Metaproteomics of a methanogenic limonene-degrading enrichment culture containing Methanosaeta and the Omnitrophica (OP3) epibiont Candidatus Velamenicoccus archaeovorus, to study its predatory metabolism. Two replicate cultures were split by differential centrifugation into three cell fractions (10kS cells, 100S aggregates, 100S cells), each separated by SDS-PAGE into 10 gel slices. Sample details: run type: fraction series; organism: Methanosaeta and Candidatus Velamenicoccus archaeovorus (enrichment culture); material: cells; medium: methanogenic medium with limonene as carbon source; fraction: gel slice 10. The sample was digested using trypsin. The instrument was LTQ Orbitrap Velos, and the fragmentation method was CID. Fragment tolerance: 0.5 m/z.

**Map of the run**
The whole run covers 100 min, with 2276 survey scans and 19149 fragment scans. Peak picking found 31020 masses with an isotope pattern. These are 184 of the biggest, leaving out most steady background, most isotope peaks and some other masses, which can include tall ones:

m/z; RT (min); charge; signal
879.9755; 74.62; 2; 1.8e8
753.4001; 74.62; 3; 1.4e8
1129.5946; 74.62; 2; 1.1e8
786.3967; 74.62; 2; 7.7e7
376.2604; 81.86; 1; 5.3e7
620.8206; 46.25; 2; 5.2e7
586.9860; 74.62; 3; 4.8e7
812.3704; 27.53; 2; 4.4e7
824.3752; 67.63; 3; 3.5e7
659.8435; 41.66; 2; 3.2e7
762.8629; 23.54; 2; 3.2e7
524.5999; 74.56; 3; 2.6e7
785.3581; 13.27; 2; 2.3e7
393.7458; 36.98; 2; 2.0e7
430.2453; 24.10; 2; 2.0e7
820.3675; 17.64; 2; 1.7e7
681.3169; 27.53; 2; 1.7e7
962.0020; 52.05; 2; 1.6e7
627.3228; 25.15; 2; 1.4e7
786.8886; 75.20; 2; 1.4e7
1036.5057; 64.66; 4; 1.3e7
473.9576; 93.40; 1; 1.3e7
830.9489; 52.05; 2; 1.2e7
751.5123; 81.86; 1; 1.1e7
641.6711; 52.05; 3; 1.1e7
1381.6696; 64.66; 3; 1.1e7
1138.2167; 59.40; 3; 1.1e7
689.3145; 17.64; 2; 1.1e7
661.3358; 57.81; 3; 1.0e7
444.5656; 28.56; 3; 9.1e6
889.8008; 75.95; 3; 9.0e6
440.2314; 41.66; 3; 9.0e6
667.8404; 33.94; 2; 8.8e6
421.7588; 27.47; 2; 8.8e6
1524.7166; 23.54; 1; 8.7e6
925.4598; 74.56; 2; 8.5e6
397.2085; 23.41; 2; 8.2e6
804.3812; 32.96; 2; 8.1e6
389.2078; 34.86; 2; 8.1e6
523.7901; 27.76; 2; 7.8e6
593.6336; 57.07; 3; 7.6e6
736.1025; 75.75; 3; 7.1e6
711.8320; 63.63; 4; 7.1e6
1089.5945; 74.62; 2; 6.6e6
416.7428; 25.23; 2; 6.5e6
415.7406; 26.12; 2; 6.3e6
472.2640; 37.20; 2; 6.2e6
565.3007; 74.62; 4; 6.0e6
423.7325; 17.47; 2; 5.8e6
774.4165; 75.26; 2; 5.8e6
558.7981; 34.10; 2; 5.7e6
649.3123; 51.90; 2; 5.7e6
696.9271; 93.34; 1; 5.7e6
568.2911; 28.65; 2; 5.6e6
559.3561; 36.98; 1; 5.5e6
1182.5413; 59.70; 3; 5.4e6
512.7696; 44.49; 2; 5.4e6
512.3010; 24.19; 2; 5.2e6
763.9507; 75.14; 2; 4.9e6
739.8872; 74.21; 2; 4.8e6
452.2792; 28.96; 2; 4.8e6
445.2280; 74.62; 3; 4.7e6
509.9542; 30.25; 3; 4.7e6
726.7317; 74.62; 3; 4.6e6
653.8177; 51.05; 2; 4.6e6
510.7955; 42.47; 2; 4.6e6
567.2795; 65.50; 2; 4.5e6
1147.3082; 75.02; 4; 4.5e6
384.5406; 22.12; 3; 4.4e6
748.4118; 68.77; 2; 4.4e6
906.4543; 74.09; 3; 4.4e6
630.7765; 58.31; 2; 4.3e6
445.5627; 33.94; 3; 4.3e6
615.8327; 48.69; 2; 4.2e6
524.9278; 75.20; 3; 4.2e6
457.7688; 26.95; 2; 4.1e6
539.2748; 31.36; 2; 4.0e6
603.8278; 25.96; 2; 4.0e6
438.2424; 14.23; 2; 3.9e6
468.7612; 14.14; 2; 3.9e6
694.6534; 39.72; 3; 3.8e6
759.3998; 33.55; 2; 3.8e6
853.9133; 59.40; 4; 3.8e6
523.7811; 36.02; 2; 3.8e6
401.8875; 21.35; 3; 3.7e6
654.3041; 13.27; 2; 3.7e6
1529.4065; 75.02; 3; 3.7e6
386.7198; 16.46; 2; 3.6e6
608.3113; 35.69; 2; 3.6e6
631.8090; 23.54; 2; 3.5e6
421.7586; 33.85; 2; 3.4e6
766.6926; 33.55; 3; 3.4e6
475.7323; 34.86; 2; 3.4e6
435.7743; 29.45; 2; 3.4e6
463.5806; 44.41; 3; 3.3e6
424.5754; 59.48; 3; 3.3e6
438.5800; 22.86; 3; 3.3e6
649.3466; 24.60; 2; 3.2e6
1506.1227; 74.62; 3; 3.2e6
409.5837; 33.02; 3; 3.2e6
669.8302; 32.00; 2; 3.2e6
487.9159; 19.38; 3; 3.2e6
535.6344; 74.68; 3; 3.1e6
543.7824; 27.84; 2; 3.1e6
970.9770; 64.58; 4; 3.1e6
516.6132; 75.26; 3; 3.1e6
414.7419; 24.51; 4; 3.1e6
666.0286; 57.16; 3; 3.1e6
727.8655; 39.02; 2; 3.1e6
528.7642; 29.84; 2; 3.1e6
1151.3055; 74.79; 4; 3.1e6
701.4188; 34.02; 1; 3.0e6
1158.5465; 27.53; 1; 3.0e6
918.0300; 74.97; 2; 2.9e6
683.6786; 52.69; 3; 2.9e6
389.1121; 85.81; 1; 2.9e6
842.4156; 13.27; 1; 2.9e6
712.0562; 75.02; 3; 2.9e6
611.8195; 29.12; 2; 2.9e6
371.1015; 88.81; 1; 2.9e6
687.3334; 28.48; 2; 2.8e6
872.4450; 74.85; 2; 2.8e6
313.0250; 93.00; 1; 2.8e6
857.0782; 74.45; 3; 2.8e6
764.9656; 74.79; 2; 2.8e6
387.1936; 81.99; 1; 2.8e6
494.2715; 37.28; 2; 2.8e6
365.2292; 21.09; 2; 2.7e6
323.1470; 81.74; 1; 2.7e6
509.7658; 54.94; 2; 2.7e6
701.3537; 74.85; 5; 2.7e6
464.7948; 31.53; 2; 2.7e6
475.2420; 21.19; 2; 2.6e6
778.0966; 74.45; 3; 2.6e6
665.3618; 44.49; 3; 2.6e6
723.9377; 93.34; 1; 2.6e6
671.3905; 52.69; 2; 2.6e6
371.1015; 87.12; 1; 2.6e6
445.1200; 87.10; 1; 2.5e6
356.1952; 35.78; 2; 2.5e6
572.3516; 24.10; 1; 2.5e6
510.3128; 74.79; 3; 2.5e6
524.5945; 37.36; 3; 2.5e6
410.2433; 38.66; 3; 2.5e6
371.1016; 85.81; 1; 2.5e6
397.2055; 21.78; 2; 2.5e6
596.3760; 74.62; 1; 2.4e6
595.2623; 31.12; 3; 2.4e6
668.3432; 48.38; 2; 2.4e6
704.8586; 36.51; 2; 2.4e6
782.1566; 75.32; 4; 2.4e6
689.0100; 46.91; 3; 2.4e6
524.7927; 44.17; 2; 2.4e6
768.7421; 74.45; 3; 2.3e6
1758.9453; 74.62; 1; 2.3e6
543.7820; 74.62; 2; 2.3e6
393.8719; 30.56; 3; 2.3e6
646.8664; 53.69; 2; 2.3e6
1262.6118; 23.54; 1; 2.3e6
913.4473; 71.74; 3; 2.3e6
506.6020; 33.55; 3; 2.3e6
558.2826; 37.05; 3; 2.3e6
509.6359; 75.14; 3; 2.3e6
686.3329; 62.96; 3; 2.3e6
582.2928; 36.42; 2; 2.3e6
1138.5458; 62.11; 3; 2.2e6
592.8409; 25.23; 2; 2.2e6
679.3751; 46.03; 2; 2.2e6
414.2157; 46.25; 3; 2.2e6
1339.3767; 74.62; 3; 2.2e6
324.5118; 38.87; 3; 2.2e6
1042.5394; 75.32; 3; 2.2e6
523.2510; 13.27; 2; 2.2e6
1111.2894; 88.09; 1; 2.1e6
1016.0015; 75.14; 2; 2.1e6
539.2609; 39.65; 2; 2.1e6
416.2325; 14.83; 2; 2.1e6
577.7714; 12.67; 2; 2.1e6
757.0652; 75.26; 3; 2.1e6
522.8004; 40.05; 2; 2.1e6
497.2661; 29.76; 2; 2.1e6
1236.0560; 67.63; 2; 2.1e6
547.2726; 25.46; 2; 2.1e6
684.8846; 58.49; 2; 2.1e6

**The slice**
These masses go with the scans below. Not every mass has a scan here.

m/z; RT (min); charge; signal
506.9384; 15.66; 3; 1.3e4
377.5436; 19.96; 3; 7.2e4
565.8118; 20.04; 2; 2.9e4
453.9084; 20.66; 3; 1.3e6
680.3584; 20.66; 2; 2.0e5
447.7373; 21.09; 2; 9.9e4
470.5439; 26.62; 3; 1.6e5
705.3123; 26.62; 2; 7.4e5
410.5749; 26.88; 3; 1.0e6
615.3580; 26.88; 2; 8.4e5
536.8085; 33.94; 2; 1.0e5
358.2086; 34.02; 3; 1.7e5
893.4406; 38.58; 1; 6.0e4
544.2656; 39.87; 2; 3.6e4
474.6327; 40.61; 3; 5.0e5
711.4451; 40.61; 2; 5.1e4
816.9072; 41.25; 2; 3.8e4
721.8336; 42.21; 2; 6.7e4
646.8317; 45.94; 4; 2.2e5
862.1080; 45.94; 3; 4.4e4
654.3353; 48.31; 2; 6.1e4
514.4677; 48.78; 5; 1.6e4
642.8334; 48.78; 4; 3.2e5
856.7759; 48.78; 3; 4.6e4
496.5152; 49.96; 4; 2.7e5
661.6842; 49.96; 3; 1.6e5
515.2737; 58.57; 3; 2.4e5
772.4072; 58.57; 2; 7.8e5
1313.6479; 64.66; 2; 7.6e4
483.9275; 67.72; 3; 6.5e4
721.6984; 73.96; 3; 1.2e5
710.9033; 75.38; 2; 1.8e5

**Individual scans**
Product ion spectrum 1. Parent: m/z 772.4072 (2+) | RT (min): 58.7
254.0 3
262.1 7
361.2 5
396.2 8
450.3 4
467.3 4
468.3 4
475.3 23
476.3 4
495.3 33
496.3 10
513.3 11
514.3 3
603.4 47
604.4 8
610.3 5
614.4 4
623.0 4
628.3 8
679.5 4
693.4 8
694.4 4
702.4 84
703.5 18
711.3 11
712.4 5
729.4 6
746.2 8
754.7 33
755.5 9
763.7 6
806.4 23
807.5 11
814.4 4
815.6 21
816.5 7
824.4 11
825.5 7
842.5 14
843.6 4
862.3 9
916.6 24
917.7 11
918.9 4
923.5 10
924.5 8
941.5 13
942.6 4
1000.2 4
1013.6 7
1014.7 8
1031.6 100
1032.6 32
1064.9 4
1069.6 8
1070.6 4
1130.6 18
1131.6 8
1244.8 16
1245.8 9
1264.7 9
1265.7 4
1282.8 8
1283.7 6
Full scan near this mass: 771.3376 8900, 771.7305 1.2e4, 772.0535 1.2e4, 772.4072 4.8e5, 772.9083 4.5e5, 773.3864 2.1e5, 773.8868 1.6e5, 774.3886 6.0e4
Match: EGINVDTIVQNVSR - almost certain
Assigned peaks: 262.1 y2 +SR | 361.2 y3 +V | 475.3 y4 +N | 603.4 y5 +Q | 702.4 y6 +V | 815.6 y7 +I | 916.6 y8 +T | 1031.6 y9 +D | 1130.6 y10 +V | 1244.8 y11 +N | 623.0 y11²⁺ | 679.5 y12²⁺ +I | 513.3 b5 | 628.3 b6 +D | 729.4 b7 +T | 842.5 b8 +I | 941.5 b9 +V | 1069.6 b10 +Q | 1282.8 b12 +NV | 1013.6 y9-H2O | 1014.7 y9-NH3 | 396.2 b4-H2O | 495.3 b5-H2O | 610.3 b6-H2O | 711.3 b7-H2O | 824.4 b8-H2O | 923.5 b9-H2O | 1264.7 b12-H2O | 476.3 y4 13C | 514.3 b5 13C | 604.4 y5 13C | 703.5 y6 13C | 816.5 y7 13C | 843.6 b8 13C | 917.7 y8 13C | 942.6 b9 13C | 1032.6 y9 13C | 1070.6 b10 13C | 1131.6 y10 13C | 1245.8 y11 13C | 1283.7 b12 13C

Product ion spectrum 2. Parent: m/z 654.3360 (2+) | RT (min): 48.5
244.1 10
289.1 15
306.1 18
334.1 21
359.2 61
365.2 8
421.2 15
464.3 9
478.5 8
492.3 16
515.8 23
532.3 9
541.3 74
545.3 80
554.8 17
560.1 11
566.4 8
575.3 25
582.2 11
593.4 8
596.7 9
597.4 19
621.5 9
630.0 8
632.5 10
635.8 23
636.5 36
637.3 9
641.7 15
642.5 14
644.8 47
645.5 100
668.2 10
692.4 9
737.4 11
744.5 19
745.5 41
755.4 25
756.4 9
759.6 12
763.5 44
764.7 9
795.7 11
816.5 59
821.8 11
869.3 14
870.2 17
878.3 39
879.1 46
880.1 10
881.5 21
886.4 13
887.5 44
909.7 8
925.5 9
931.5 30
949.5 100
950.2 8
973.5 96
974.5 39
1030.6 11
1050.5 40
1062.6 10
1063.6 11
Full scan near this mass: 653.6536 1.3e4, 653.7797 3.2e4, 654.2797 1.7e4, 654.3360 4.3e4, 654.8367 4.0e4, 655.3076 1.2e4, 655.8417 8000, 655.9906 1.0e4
Match: SAVYAGTLWPDK - almost certain
Assigned peaks: 359.2 y3 +PDK | 545.3 y4 +W | 759.6 y6 +TL | 816.5 y7 +G | 887.5 y8 +A | 1050.5 y9 +Y | 575.3 y10²⁺ +V | 421.2 b4 | 492.3 b5 +A | 763.5 b8 +GTL | 949.5 b9 +W | 931.5 b9-H2O | 464.3 a5 | 645.5 prec-H2O²⁺

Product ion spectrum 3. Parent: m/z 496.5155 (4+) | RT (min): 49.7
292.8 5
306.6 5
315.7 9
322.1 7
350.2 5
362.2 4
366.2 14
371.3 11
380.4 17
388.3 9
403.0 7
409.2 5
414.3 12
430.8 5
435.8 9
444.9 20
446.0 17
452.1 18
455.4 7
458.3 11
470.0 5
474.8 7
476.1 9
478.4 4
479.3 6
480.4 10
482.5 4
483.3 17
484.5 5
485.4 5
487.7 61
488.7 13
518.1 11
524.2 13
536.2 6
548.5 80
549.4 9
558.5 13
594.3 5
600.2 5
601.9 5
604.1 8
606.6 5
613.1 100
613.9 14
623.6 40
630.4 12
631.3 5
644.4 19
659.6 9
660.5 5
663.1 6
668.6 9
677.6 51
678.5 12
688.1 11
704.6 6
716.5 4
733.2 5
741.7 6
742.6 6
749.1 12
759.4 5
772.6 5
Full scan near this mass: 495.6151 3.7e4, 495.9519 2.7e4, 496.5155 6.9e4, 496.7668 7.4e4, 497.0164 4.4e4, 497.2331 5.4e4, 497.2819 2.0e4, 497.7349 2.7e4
Match: GKDLSEEEVSHITAVLQK - almost certain
Assigned peaks: 388.3 y3 +LQK | 487.7 y4 +V | 558.5 y5 +A | 659.6 y6 +T | 772.6 y7 +I | 548.5 y10²⁺ +VSH | 366.2 y10³⁺ | 613.1 y11²⁺ +E | 677.6 y12²⁺ +E | 414.3 b4 | 630.4 b6 +SE | 315.7 b6²⁺ | 759.4 b7 +E | 380.4 b7²⁺ | 444.9 b8²⁺ +E | 749.1 b14²⁺ | 483.3 b5-H2O | 371.3 y3-NH3 or b7-H2O²⁺ | 484.5 b5-H2O 13C | 488.7 y4 13C | 631.3 b6 13C | 660.5 y6 13C

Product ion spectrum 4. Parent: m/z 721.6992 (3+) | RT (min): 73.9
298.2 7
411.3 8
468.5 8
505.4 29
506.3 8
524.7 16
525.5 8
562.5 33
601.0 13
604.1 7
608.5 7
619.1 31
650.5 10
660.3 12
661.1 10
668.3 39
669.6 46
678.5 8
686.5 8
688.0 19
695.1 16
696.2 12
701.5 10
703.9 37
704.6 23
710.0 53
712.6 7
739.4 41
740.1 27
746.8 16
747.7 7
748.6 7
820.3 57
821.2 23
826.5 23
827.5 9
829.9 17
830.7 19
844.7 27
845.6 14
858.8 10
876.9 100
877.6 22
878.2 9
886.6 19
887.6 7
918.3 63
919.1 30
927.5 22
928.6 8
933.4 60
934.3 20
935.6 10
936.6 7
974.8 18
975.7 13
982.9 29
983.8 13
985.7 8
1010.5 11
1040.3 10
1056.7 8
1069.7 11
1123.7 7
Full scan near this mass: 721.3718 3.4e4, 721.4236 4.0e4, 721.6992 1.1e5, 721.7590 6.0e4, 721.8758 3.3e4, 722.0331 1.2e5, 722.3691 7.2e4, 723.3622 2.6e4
Match: QTDQDLPVILLTSAYGDEGK - highly likely
Assigned peaks: 505.4 y5 | 668.3 y6 +Y | 739.4 y7 +A | 826.5 y8 +S | 927.5 y9 +T | 701.5 b6 | 1010.5 b9 +PVI | 1123.7 b10 +L | 562.5 b10²⁺ | 619.1 b11²⁺ +L | 669.6 b12²⁺ +T | 748.6 b14²⁺ +SA | 829.9 b15²⁺ +Y | 858.8 b16²⁺ +G | 506.3 y5 13C | 827.5 y8 13C | 928.6 y9 13C

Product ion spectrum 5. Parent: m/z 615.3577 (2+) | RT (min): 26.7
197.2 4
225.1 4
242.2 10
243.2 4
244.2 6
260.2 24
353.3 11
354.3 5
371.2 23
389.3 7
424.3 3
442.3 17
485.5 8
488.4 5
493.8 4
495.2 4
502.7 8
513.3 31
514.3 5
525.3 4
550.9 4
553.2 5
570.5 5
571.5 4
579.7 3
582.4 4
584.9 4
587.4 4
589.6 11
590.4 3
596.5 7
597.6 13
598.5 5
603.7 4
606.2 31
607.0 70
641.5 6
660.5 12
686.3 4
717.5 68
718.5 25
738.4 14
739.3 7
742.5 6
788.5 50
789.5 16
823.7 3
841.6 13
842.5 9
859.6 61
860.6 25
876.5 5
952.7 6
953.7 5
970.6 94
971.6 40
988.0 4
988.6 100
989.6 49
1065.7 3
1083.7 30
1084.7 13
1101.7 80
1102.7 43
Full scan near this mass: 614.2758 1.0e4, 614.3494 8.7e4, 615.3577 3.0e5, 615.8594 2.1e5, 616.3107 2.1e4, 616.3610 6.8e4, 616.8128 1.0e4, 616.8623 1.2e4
Match: KLEAAGATVELK - almost certain
Assigned peaks: 260.2 y2 +LK | 389.3 y3 +E | 488.4 y4 +V | 589.6 y5 +T | 660.5 y6 +A | 717.5 y7 +G | 788.5 y8 +A | 859.6 y9 +A | 988.6 y10 +E | 1101.7 y11 +L | 242.2 b2 +KL | 371.2 b3 +E | 442.3 b4 +A | 513.3 b5 +A | 570.5 b6 +G | 641.5 b7 +A | 742.5 b8 +T | 841.6 b9 +V | 970.6 b10 +E | 1083.7 b11 +L | 225.1 b2-NH3 | 353.3 b3-H2O | 424.3 b4-H2O | 823.7 b9-H2O | 952.7 b10-H2O | 1065.7 b11-H2O | 606.2 prec-H2O²⁺ | 514.3 b5 13C | 590.4 y5 13C | 718.5 y7 13C | 789.5 y8 13C | 860.6 y9 13C | 971.6 b10 13C | 989.6 y10 13C | 1102.7 y11 13C

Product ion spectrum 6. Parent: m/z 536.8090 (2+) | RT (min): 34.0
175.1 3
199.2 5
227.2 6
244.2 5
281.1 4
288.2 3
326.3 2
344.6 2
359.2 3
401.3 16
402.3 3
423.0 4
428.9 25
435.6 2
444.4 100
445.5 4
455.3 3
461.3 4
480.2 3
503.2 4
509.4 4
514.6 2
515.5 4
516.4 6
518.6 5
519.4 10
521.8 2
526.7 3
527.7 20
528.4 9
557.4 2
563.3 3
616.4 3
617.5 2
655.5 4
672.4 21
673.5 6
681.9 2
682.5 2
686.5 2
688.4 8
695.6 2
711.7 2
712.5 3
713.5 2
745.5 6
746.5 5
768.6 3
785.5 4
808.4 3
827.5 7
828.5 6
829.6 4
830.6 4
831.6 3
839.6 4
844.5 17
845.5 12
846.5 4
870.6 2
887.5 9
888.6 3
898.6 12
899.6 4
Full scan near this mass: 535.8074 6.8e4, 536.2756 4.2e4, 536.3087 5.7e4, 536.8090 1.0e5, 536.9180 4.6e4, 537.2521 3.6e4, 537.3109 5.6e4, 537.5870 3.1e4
Match: SEAIRDLIR - almost certain
Assigned peaks: 175.1 y1 +R | 401.3 y3 +LI | 516.4 y4 +D | 428.9 y7²⁺ +AIR | 288.2 b3 +SEA | 557.4 b5 +IR | 898.6 b8 +DLI | 839.6 y7-NH3 | 199.2 b2-H2O | 672.4 b6 or y5 | 527.7 prec-H2O²⁺ | 402.3 y3 13C | 899.6 b8 13C

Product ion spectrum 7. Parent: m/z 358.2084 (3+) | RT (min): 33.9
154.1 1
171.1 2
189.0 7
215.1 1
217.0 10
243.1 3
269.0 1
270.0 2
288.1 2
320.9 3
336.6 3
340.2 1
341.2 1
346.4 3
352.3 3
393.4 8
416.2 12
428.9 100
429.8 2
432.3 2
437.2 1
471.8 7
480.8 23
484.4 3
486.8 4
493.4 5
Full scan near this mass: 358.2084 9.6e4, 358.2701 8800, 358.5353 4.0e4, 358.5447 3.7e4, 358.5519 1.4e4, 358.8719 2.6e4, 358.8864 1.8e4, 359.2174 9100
Match: SEAIRDLIR - almost certain
Assigned peaks: 428.9 y7²⁺ | 493.4 y8²⁺ +E | 217.0 b2 +SE | 189.0 a2 | 352.3 prec-H2O³⁺

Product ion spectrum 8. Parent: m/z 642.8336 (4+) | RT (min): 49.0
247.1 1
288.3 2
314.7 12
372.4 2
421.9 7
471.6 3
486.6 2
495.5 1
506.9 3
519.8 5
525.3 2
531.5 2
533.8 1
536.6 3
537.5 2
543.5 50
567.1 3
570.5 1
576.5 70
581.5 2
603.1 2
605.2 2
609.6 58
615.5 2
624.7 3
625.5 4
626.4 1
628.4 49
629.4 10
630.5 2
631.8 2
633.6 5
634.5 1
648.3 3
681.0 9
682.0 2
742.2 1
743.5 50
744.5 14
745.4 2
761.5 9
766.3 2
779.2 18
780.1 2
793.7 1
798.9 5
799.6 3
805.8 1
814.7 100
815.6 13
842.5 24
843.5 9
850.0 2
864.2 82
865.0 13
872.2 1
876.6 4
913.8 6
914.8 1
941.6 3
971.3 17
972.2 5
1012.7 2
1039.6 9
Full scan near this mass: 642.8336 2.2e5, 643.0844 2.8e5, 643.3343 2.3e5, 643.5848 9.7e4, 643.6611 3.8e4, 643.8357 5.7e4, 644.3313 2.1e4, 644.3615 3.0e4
Match: PEHMPEDTKPVVPVAVVDPDQLR - almost certain
Assigned peaks: 531.5 y4 | 628.4 y5 +P | 314.7 y5²⁺ | 743.5 y6 +D | 842.5 y7 +V | 421.9 y7²⁺ | 941.6 y8 +V | 1012.7 y9 +A | 506.9 y9²⁺ | 681.0 b12²⁺ | 779.2 b14²⁺ +PV | 814.7 b15²⁺ +A | 543.5 b15³⁺ | 864.2 b16²⁺ +V | 576.5 b16³⁺ | 913.8 b17²⁺ +V | 609.6 b17³⁺ | 971.3 b18²⁺ +D | 761.5 b21³⁺ +PDQ | 629.4 y5 13C | 744.5 y6 13C | 843.5 y7 13C

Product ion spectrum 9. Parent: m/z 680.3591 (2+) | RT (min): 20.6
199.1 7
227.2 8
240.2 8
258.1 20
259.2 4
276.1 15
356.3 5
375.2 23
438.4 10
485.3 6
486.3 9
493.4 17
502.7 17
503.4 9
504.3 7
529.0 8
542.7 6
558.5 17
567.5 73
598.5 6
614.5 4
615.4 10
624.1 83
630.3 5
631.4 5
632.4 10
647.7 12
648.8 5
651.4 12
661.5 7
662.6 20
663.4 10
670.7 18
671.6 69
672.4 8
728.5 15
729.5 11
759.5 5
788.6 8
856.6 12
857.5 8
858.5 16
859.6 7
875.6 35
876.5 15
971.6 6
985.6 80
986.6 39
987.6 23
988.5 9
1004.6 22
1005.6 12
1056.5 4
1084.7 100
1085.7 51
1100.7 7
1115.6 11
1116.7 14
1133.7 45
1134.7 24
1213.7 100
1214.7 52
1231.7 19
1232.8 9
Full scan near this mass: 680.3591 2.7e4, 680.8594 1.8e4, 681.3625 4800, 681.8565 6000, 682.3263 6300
Match: ILEESRQEVEK - almost certain
Assigned peaks: 375.2 y3 +VEK | 504.3 y4 +E | 632.4 y5 +Q | 788.6 y6 +R | 875.6 y7 +S | 438.4 y7²⁺ | 1004.6 y8 +E | 1133.7 y9 +E | 567.5 y9²⁺ | 624.1 y10²⁺ +L | 227.2 b2 +IL | 356.3 b3 +E | 485.3 b4 +E | 728.5 b6 +SR | 856.6 b7 +Q | 985.6 b8 +E | 493.4 b8²⁺ | 1084.7 b9 +V | 1213.7 b10 +E | 486.3 y4-H2O | 614.5 y5-H2O | 615.4 y5-NH3 | 858.5 y7-NH3 | 1115.6 y9-H2O | 1116.7 y9-NH3 | 558.5 y9-H2O²⁺ | 671.6 prec-H2O²⁺ | 859.6 y7-NH3 13C | 876.5 y7 13C | 986.6 b8 13C | 1005.6 y8 13C | 1085.7 b9 13C | 1134.7 y9 13C | 1214.7 b10 13C

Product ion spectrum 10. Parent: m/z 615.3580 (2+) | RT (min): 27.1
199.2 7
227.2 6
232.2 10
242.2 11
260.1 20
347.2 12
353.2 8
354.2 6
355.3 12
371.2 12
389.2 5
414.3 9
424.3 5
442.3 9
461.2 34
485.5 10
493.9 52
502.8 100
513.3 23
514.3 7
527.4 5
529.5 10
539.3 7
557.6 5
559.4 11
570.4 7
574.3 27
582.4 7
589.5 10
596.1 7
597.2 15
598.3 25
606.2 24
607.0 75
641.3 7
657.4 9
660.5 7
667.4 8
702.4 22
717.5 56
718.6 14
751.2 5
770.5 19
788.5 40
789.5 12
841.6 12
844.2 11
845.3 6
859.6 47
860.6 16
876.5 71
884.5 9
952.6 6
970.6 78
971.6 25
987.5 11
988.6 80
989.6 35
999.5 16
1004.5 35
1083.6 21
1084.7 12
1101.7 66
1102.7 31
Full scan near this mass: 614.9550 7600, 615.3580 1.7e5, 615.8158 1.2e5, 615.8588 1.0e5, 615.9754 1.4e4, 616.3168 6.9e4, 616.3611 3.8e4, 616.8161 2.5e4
Same precursor as scan 5 and at about the same time. The peaks in common include that scan's y3, y5, y6, y7, y8, y9, y10 and y11.
Match: KLEAAGATVELK - almost certain
Assigned peaks: 260.1 y2 +LK | 389.2 y3 +E | 589.5 y5 +TV | 660.5 y6 +A | 717.5 y7 +G | 788.5 y8 +A | 859.6 y9 +A | 988.6 y10 +E | 1101.7 y11 +L | 242.2 b2 +KL | 371.2 b3 +E | 442.3 b4 +A | 513.3 b5 +A | 570.4 b6 +G | 841.6 b9 +ATV | 970.6 b10 +E | 1083.6 b11 +L | 770.5 y8-H2O | 353.2 b3-H2O | 424.3 b4-H2O | 952.6 b10-H2O | 414.3 a4 | 514.3 b5 13C | 718.6 y7 13C | 789.5 y8 13C | 860.6 y9 13C | 989.6 y10 13C | 1084.7 b11 13C | 1102.7 y11 13C

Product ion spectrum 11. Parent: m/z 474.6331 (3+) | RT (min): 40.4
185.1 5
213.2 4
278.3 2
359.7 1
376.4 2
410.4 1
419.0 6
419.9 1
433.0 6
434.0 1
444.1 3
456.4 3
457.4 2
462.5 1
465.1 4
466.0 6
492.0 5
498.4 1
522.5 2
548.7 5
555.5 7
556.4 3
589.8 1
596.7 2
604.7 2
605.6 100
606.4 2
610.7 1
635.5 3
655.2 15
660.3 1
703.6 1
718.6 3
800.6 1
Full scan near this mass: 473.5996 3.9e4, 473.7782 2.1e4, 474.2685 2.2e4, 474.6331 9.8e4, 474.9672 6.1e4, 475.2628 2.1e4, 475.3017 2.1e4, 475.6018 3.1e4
Match: IVNLAVGEKPILR - almost certain
Assigned peaks: 456.4 y8²⁺ | 492.0 y9²⁺ +A | 548.7 y10²⁺ +L | 605.6 y11²⁺ +N | 655.2 y12²⁺ +V | 213.2 b2 +IV | 185.1 a2

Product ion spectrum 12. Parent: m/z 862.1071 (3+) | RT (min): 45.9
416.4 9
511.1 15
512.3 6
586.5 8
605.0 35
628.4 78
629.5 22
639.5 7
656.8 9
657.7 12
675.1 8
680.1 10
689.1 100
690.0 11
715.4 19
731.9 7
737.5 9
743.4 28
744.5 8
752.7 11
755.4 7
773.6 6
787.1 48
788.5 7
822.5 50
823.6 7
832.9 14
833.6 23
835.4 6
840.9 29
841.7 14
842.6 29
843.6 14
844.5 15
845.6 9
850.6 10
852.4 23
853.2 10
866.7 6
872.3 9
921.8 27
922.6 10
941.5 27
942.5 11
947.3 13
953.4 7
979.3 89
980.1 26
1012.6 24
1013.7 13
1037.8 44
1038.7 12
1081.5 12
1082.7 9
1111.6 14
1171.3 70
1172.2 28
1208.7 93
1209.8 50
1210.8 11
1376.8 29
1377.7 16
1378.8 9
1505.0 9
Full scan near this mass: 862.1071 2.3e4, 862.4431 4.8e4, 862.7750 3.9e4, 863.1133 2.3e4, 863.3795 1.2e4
Against scan 8, this peptide measures about 15.99 Da heavier. Recurring here: scan 8's y5, y6, y7, y8 and y9. Shifted by that mass, divided by the ion's charge: that scan's b12²⁺ to 689.1, b14²⁺ to 787.1, b15²⁺ to 822.5, b16²⁺ to 872.3, b17²⁺ to 921.8.
Match: PEHM(+15.99)PEDTKPVVPVAVVDPDQLR - almost certain
Assigned peaks: 416.4 y3 +QLR | 628.4 y5 +PD | 743.4 y6 +D | 842.6 y7 +V | 941.5 y8 +V | 1012.6 y9 +A | 1111.6 y10 +V | 1208.7 y11 +P | 605.0 y11²⁺ | 752.7 y14²⁺ +PVV | 1037.8 y19²⁺ | 511.1 b4 | 852.4 b7 +PED | 953.4 b8 +T | 1081.5 b9 +K | 639.5 b11²⁺ +PV | 1376.8 b12 +V | 689.1 b12²⁺ | 787.1 b14²⁺ +PV | 822.5 b15²⁺ +A | 872.3 b16²⁺ +V | 921.8 b17²⁺ +V | 979.3 b18²⁺ +D | 835.4 b7-NH3 | 737.5 b13²⁺ or b6 | 629.5 y5 13C | 744.5 y6 13C | 843.6 y7 13C | 942.5 y8 13C | 1013.7 y9 13C | 1082.7 b9 13C | 1209.8 y11 13C | 1377.7 b12 13C

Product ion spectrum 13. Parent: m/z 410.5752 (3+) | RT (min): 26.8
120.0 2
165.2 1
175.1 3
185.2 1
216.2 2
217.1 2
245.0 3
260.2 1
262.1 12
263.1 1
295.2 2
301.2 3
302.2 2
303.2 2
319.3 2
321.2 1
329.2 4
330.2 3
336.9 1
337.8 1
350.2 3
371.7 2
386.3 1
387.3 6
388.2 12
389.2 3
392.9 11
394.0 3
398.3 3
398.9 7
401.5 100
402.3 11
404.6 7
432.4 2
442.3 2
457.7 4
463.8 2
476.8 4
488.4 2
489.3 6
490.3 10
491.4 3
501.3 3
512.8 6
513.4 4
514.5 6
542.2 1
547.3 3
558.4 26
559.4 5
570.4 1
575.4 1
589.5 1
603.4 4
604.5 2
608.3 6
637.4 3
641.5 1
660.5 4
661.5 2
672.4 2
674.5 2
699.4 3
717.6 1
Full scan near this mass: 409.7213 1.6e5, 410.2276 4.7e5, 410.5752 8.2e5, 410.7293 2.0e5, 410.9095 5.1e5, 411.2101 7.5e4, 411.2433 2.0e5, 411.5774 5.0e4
Match: no peptide assigned

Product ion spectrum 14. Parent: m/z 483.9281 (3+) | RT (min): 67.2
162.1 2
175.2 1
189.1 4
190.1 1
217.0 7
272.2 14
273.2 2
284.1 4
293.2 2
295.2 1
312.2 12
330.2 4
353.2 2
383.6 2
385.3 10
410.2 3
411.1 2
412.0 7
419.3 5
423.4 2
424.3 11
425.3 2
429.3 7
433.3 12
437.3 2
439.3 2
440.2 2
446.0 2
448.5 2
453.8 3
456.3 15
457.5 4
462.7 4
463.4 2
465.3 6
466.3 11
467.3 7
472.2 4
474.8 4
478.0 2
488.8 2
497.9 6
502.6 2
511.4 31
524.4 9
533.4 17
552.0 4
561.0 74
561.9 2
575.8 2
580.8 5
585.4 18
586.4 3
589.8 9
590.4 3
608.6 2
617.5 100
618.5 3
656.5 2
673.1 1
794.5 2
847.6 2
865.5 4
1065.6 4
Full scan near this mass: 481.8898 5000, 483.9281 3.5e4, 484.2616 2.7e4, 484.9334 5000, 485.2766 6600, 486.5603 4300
Match: DTLVDHLAEAIPR - almost certain
Assigned peaks: 175.2 y1 +R | 272.2 y2 +P | 385.3 y3 +I | 456.3 y4 +A | 585.4 y5 +E | 293.2 y5²⁺ | 656.5 y6 +A | 453.8 y8²⁺ +HL | 511.4 y9²⁺ +D | 561.0 y10²⁺ +V | 617.5 y11²⁺ +L | 217.0 b2 +DT | 330.2 b3 +L | 429.3 b4 +V | 794.5 b7 +DHL | 865.5 b8 +A | 433.3 b8²⁺ | 497.9 b9²⁺ +E | 1065.6 b10 +A | 533.4 b10²⁺ | 589.8 b11²⁺ +I | 312.2 b3-H2O | 424.3 b8-H2O²⁺ | 488.8 b9-H2O²⁺ | 524.4 b10-H2O²⁺ | 580.8 b11-H2O²⁺ | 189.1 a2 | 457.5 y4 13C | 586.4 y5 13C

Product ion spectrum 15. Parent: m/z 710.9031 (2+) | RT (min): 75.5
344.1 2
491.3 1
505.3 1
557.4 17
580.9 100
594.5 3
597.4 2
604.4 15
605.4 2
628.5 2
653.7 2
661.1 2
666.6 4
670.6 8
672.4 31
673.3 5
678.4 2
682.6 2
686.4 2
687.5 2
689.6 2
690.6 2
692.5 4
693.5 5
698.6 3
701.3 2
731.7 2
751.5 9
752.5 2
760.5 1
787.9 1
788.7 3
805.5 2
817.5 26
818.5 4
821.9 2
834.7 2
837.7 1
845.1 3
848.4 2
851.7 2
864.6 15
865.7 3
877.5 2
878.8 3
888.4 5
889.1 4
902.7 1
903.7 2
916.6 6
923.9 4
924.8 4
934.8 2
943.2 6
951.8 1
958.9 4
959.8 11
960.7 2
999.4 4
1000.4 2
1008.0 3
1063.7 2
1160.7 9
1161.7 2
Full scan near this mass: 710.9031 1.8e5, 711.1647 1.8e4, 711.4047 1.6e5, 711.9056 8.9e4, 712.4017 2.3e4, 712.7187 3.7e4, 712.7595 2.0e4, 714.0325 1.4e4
Match: FLPFVFLPDGIR - almost certain
Assigned peaks: 557.4 y5 | 670.6 y6 +L | 817.5 y7 +F | 916.6 y8 +V | 1063.7 y9 +F | 1160.7 y10 +P | 580.9 y10²⁺ | 604.4 b5 | 751.5 b6 +F | 864.6 b7 +L | 605.4 b5 13C | 752.5 b6 13C | 818.5 y7 13C | 865.7 b7 13C | 1161.7 y10 13C

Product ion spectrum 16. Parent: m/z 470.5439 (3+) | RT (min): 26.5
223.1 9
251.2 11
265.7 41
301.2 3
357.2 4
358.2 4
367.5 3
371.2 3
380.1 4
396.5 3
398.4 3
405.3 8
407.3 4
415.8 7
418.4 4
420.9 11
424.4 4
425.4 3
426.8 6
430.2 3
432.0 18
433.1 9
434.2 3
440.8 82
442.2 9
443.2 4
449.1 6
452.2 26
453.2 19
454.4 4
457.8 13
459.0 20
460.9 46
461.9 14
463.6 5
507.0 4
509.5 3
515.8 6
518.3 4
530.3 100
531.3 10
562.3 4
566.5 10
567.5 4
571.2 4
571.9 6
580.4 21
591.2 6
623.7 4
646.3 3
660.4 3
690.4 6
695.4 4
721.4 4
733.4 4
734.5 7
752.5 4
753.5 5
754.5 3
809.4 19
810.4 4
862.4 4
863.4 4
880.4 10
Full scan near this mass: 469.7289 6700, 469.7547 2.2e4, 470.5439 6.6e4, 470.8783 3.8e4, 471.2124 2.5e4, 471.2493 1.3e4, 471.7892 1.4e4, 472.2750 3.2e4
Match: SYESIDNAPEER - almost certain
Assigned peaks: 530.3 y4 | 265.7 y4²⁺ | 415.8 y7²⁺ +DNA | 515.8 y9²⁺ +SI | 251.2 b2 +SY | 380.1 b3 +E | 695.4 b6 +SID | 809.4 b7 +N | 880.4 b8 +A | 440.8 b8²⁺ | 562.3 b5-H2O | 862.4 b8-H2O | 432.0 b8-H2O²⁺ | 223.1 a2 | 580.4 b5 or y10²⁺ | 531.3 y4 13C | 810.4 b7 13C

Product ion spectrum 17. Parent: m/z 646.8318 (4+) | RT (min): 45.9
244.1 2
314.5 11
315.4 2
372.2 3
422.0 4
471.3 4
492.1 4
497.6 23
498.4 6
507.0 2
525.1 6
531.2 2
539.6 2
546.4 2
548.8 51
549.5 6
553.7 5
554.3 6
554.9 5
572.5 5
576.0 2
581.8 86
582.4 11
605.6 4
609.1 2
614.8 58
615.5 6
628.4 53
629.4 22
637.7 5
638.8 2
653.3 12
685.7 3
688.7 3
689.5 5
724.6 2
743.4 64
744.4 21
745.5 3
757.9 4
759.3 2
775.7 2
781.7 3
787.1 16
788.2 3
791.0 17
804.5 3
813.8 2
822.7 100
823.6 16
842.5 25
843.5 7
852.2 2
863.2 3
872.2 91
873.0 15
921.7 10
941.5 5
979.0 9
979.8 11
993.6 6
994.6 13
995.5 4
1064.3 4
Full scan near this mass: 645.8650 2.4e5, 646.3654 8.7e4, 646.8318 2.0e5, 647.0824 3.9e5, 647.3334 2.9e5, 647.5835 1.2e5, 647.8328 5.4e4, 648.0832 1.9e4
The same neutral mass as scan 12, in a different charge state and at about the same time. Shared peaks include scan 12's b15²⁺, b16²⁺, b17²⁺, b18²⁺, y5, y6, y7 and y8.
Match: PEHM(+15.99)PEDTKPVVPVAVVDPDQLR - almost certain
Assigned peaks: 531.2 y4 | 628.4 y5 +P | 743.4 y6 +D | 842.5 y7 +V | 941.5 y8 +V | 822.7 b15²⁺ | 548.8 b15³⁺ | 872.2 b16²⁺ +V | 581.8 b16³⁺ | 921.7 b17²⁺ +V | 614.8 b17³⁺ | 979.0 b18²⁺ +D | 653.3 b18³⁺ | 994.6 y9-H2O | 787.1 b14²⁺ or y21³⁺ | 629.4 y5 13C | 744.4 y6 13C | 843.5 y7 13C

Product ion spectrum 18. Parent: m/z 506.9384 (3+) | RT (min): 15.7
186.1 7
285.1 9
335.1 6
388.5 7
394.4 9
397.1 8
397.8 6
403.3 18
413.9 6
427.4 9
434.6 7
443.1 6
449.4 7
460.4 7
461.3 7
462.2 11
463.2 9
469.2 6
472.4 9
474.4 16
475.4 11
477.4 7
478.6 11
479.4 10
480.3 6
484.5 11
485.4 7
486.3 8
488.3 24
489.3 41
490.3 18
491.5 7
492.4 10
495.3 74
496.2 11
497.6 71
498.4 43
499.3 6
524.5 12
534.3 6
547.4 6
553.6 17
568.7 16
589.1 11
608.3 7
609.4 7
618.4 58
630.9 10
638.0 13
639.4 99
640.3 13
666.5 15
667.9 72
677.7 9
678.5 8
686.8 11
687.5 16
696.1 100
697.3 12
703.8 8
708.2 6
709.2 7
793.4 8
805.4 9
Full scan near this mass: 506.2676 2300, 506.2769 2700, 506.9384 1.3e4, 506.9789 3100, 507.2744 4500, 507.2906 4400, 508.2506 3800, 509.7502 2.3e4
Match: KITELEEENKASK - highly likely
Assigned peaks: 547.4 y5 | 805.4 y7 +EE | 403.3 y7²⁺ | 524.5 y9²⁺ +LE | 589.1 y10²⁺ +E | 639.4 y11²⁺ +T | 696.1 y12²⁺ +I | 472.4 b4 | 686.8 b12²⁺ or y12-H2O²⁺

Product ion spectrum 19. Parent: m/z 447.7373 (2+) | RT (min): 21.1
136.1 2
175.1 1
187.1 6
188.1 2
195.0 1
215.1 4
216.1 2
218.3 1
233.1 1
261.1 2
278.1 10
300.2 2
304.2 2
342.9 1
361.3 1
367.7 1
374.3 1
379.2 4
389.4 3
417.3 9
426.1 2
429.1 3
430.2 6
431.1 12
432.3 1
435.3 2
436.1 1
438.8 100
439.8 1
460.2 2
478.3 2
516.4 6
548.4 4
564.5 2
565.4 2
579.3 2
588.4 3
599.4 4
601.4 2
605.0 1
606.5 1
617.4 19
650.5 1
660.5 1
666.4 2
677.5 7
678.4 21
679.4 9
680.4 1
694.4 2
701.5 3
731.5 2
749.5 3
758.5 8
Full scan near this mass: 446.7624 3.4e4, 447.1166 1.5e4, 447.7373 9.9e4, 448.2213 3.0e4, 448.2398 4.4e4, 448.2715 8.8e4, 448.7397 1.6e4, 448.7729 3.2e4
Match: YNTVIER - almost certain
Assigned peaks: 417.3 y3 +IER | 516.4 y4 +V | 617.4 y5 +T | 731.5 y6 +N | 278.1 b2 +YN | 379.2 b3 +T | 599.4 y5-H2O | 438.8 prec-H2O²⁺

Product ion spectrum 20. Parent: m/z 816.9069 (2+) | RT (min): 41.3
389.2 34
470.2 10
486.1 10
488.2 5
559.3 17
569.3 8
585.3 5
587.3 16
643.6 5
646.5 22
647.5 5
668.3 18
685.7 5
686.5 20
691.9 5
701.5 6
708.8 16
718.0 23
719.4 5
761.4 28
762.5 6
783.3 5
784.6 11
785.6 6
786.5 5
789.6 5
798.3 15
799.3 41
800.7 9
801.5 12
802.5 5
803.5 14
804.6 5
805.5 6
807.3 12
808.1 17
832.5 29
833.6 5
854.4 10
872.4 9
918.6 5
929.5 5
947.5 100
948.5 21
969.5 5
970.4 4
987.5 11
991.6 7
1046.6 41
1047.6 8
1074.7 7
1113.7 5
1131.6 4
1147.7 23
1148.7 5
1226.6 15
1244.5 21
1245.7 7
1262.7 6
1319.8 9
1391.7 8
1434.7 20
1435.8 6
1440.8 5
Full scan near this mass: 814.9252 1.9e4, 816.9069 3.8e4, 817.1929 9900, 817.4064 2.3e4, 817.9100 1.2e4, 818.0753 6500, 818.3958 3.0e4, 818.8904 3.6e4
Match: VVDGDTVDADSGITIR - almost certain
Assigned peaks: 389.2 y3 +TIR | 646.5 y6 +SGI | 761.4 y7 +D | 832.5 y8 +A | 947.5 y9 +D | 1046.6 y10 +V | 1147.7 y11 +T | 1262.7 y12 +D | 1319.8 y13 +G | 1434.7 y14 +D | 718.0 y14²⁺ | 587.3 b6 | 686.5 b7 +V | 801.5 b8 +D | 872.4 b9 +A | 987.5 b10 +D | 1131.6 b12 +SG | 1244.5 b13 +I | 929.5 y9-H2O | 569.3 b6-H2O | 668.3 b7-H2O | 854.4 b9-H2O | 969.5 b10-H2O | 1113.7 b12-H2O | 1226.6 b13-H2O | 1440.8 b15-H2O | 559.3 y5 or a6 | 808.1 prec-H2O²⁺ | 647.5 y6 13C | 762.5 y7 13C | 802.5 b8 13C | 833.6 y8 13C | 948.5 y9 13C | 1047.6 y10 13C | 1148.7 y11 13C | 1435.8 y14 13C

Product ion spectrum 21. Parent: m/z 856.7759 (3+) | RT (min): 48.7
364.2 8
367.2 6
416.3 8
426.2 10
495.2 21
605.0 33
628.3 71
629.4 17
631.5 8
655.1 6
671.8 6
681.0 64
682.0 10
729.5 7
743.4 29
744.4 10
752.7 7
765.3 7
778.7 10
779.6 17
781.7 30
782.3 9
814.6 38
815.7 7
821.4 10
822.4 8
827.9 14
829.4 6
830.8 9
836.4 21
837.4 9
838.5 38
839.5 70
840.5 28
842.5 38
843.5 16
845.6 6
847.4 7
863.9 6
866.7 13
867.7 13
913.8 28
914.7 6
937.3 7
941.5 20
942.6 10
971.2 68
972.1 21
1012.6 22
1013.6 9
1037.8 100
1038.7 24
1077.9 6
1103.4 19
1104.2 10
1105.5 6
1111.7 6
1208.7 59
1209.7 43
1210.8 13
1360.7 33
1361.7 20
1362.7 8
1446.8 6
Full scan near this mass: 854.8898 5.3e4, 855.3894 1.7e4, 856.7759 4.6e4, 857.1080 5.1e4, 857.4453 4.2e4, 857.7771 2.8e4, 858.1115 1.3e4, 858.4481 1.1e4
The same neutral mass as scan 8, at another charge and at about the same time. Shared peaks include that scan's b16²⁺, b17²⁺, b18²⁺, y5, y6, y7, y8 and y9.
Match: PEHMPEDTKPVVPVAVVDPDQLR - almost certain
Assigned peaks: 416.3 y3 +QLR | 628.3 y5 +PD | 743.4 y6 +D | 842.5 y7 +V | 941.5 y8 +V | 1012.6 y9 +A | 1111.7 y10 +V | 1208.7 y11 +P | 605.0 y11²⁺ | 752.7 y14²⁺ +PVV | 1037.8 y19²⁺ | 1103.4 y20²⁺ +M | 781.7 y21³⁺ +H | 364.2 b3 +PEH | 495.2 b4 +M | 836.4 b7 +PED | 937.3 b8 +T | 631.5 b11²⁺ +KPV | 1360.7 b12 +V | 681.0 b12²⁺ | 729.5 b13²⁺ +P | 778.7 b14²⁺ +V | 814.6 b15²⁺ +A | 863.9 b16²⁺ +V | 913.8 b17²⁺ +V | 971.2 b18²⁺ +D | 671.8 b12-H2O²⁺ | 629.4 y5 13C | 744.4 y6 13C | 837.4 b7 13C | 843.5 y7 13C | 942.6 y8 13C | 1013.6 y9 13C | 1209.7 y11 13C | 1361.7 b12 13C

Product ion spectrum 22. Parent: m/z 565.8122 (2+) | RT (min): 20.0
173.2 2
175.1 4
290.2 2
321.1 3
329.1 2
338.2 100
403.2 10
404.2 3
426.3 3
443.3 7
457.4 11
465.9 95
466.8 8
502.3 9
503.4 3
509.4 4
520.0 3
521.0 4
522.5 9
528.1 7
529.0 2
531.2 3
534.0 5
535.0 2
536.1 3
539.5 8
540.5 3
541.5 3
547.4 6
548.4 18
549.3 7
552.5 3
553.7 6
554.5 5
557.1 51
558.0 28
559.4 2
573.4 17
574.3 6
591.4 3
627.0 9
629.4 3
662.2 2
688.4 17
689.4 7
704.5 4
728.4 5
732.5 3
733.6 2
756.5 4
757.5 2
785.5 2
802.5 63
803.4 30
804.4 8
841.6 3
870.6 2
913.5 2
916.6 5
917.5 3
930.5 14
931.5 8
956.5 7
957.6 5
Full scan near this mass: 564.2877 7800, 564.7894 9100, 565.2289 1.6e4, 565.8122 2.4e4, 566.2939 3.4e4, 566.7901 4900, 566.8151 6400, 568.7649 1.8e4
Match: SLKNDAVLDR - almost certain
Assigned peaks: 175.1 y1 +R | 290.2 y2 +D | 403.2 y3 +L | 502.3 y4 +V | 573.4 y5 +A | 688.4 y6 +D | 802.5 y7 +N | 930.5 y8 +K | 465.9 y8²⁺ | 522.5 y9²⁺ +L | 329.1 b3 +SLK | 443.3 b4 +N | 629.4 b6 +DA | 728.4 b7 +V | 841.6 b8 +L | 956.5 b9 +D | 913.5 y8-NH3 | 426.3 b4-NH3 | 173.2 a2 | 557.1 prec-H2O²⁺ | 404.2 y3 13C | 503.4 y4 13C | 574.3 y5 13C | 689.4 y6 13C | 803.4 y7 13C | 931.5 y8 13C | 957.6 b9 13C

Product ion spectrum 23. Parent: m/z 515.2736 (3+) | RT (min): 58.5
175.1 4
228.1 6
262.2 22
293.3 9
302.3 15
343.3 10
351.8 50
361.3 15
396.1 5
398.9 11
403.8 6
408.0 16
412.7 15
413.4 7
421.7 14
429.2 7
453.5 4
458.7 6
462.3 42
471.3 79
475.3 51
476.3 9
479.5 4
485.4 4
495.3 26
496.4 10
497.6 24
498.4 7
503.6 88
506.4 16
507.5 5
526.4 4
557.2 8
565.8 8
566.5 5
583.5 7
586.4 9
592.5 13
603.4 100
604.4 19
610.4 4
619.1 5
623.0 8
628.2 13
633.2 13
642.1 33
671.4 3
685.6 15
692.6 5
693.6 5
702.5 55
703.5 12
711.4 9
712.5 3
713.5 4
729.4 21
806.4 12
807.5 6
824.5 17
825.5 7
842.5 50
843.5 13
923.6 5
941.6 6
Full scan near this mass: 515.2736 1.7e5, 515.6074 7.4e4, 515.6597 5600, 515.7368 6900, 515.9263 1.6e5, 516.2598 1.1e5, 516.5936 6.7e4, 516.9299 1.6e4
The same neutral mass as scan 1, at another charge and at about the same time. The peaks in common include scan 1's b8, b9, y2, y3, y4, y5, y6 and y11²⁺.
Match: EGINVDTIVQNVSR - almost certain
Assigned peaks: 175.1 y1 +R | 262.2 y2 +S | 361.3 y3 +V | 475.3 y4 +N | 603.4 y5 +Q | 302.3 y5²⁺ | 702.5 y6 +V | 351.8 y6²⁺ | 565.8 y10²⁺ | 623.0 y11²⁺ +N | 628.2 b6 | 729.4 b7 +T | 842.5 b8 +I | 421.7 b8²⁺ | 941.6 b9 +V | 471.3 b9²⁺ | 592.5 b11²⁺ +QN | 642.1 b12²⁺ +V | 685.6 b13²⁺ +S | 586.4 y5-NH3 | 495.3 b5-H2O | 610.4 b6-H2O | 711.4 b7-H2O | 824.5 b8-H2O | 412.7 b8-H2O²⁺ | 923.6 b9-H2O | 462.3 b9-H2O²⁺ | 526.4 b10-H2O²⁺ | 583.5 b11-H2O²⁺ | 476.3 y4 13C | 496.4 b5-H2O 13C | 604.4 y5 13C | 703.5 y6 13C | 712.5 b7-H2O 13C | 825.5 b8-H2O 13C | 843.5 b8 13C

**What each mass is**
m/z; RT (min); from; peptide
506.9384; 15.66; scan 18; KITELEEENKASK
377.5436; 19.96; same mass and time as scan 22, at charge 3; SLKNDAVLDR
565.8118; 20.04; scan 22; SLKNDAVLDR
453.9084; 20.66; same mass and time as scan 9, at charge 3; ILEESRQEVEK
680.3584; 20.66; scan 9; ILEESRQEVEK
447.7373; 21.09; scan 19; YNTVIER
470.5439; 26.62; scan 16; SYESIDNAPEER
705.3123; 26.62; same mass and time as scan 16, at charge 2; SYESIDNAPEER
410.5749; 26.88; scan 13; not assigned
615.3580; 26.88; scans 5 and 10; KLEAAGATVELK
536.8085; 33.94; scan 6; SEAIRDLIR
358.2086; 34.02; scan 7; SEAIRDLIR
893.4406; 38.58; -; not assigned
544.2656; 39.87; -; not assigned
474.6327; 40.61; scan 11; IVNLAVGEKPILR
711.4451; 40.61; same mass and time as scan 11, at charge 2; IVNLAVGEKPILR
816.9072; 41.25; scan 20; VVDGDTVDADSGITIR
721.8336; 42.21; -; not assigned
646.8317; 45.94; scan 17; PEHM(+15.99)PEDTKPVVPVAVVDPDQLR
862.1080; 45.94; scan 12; PEHM(+15.99)PEDTKPVVPVAVVDPDQLR
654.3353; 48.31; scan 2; SAVYAGTLWPDK
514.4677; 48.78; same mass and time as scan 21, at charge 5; PEHMPEDTKPVVPVAVVDPDQLR
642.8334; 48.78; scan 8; PEHMPEDTKPVVPVAVVDPDQLR
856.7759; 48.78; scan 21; PEHMPEDTKPVVPVAVVDPDQLR
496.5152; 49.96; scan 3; GKDLSEEEVSHITAVLQK
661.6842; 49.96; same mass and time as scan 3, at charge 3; GKDLSEEEVSHITAVLQK
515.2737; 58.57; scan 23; EGINVDTIVQNVSR
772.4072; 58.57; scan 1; EGINVDTIVQNVSR
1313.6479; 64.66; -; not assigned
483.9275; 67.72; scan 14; DTLVDHLAEAIPR
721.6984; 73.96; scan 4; QTDQDLPVILLTSAYGDEGK
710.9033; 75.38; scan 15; FLPFVFLPDGIR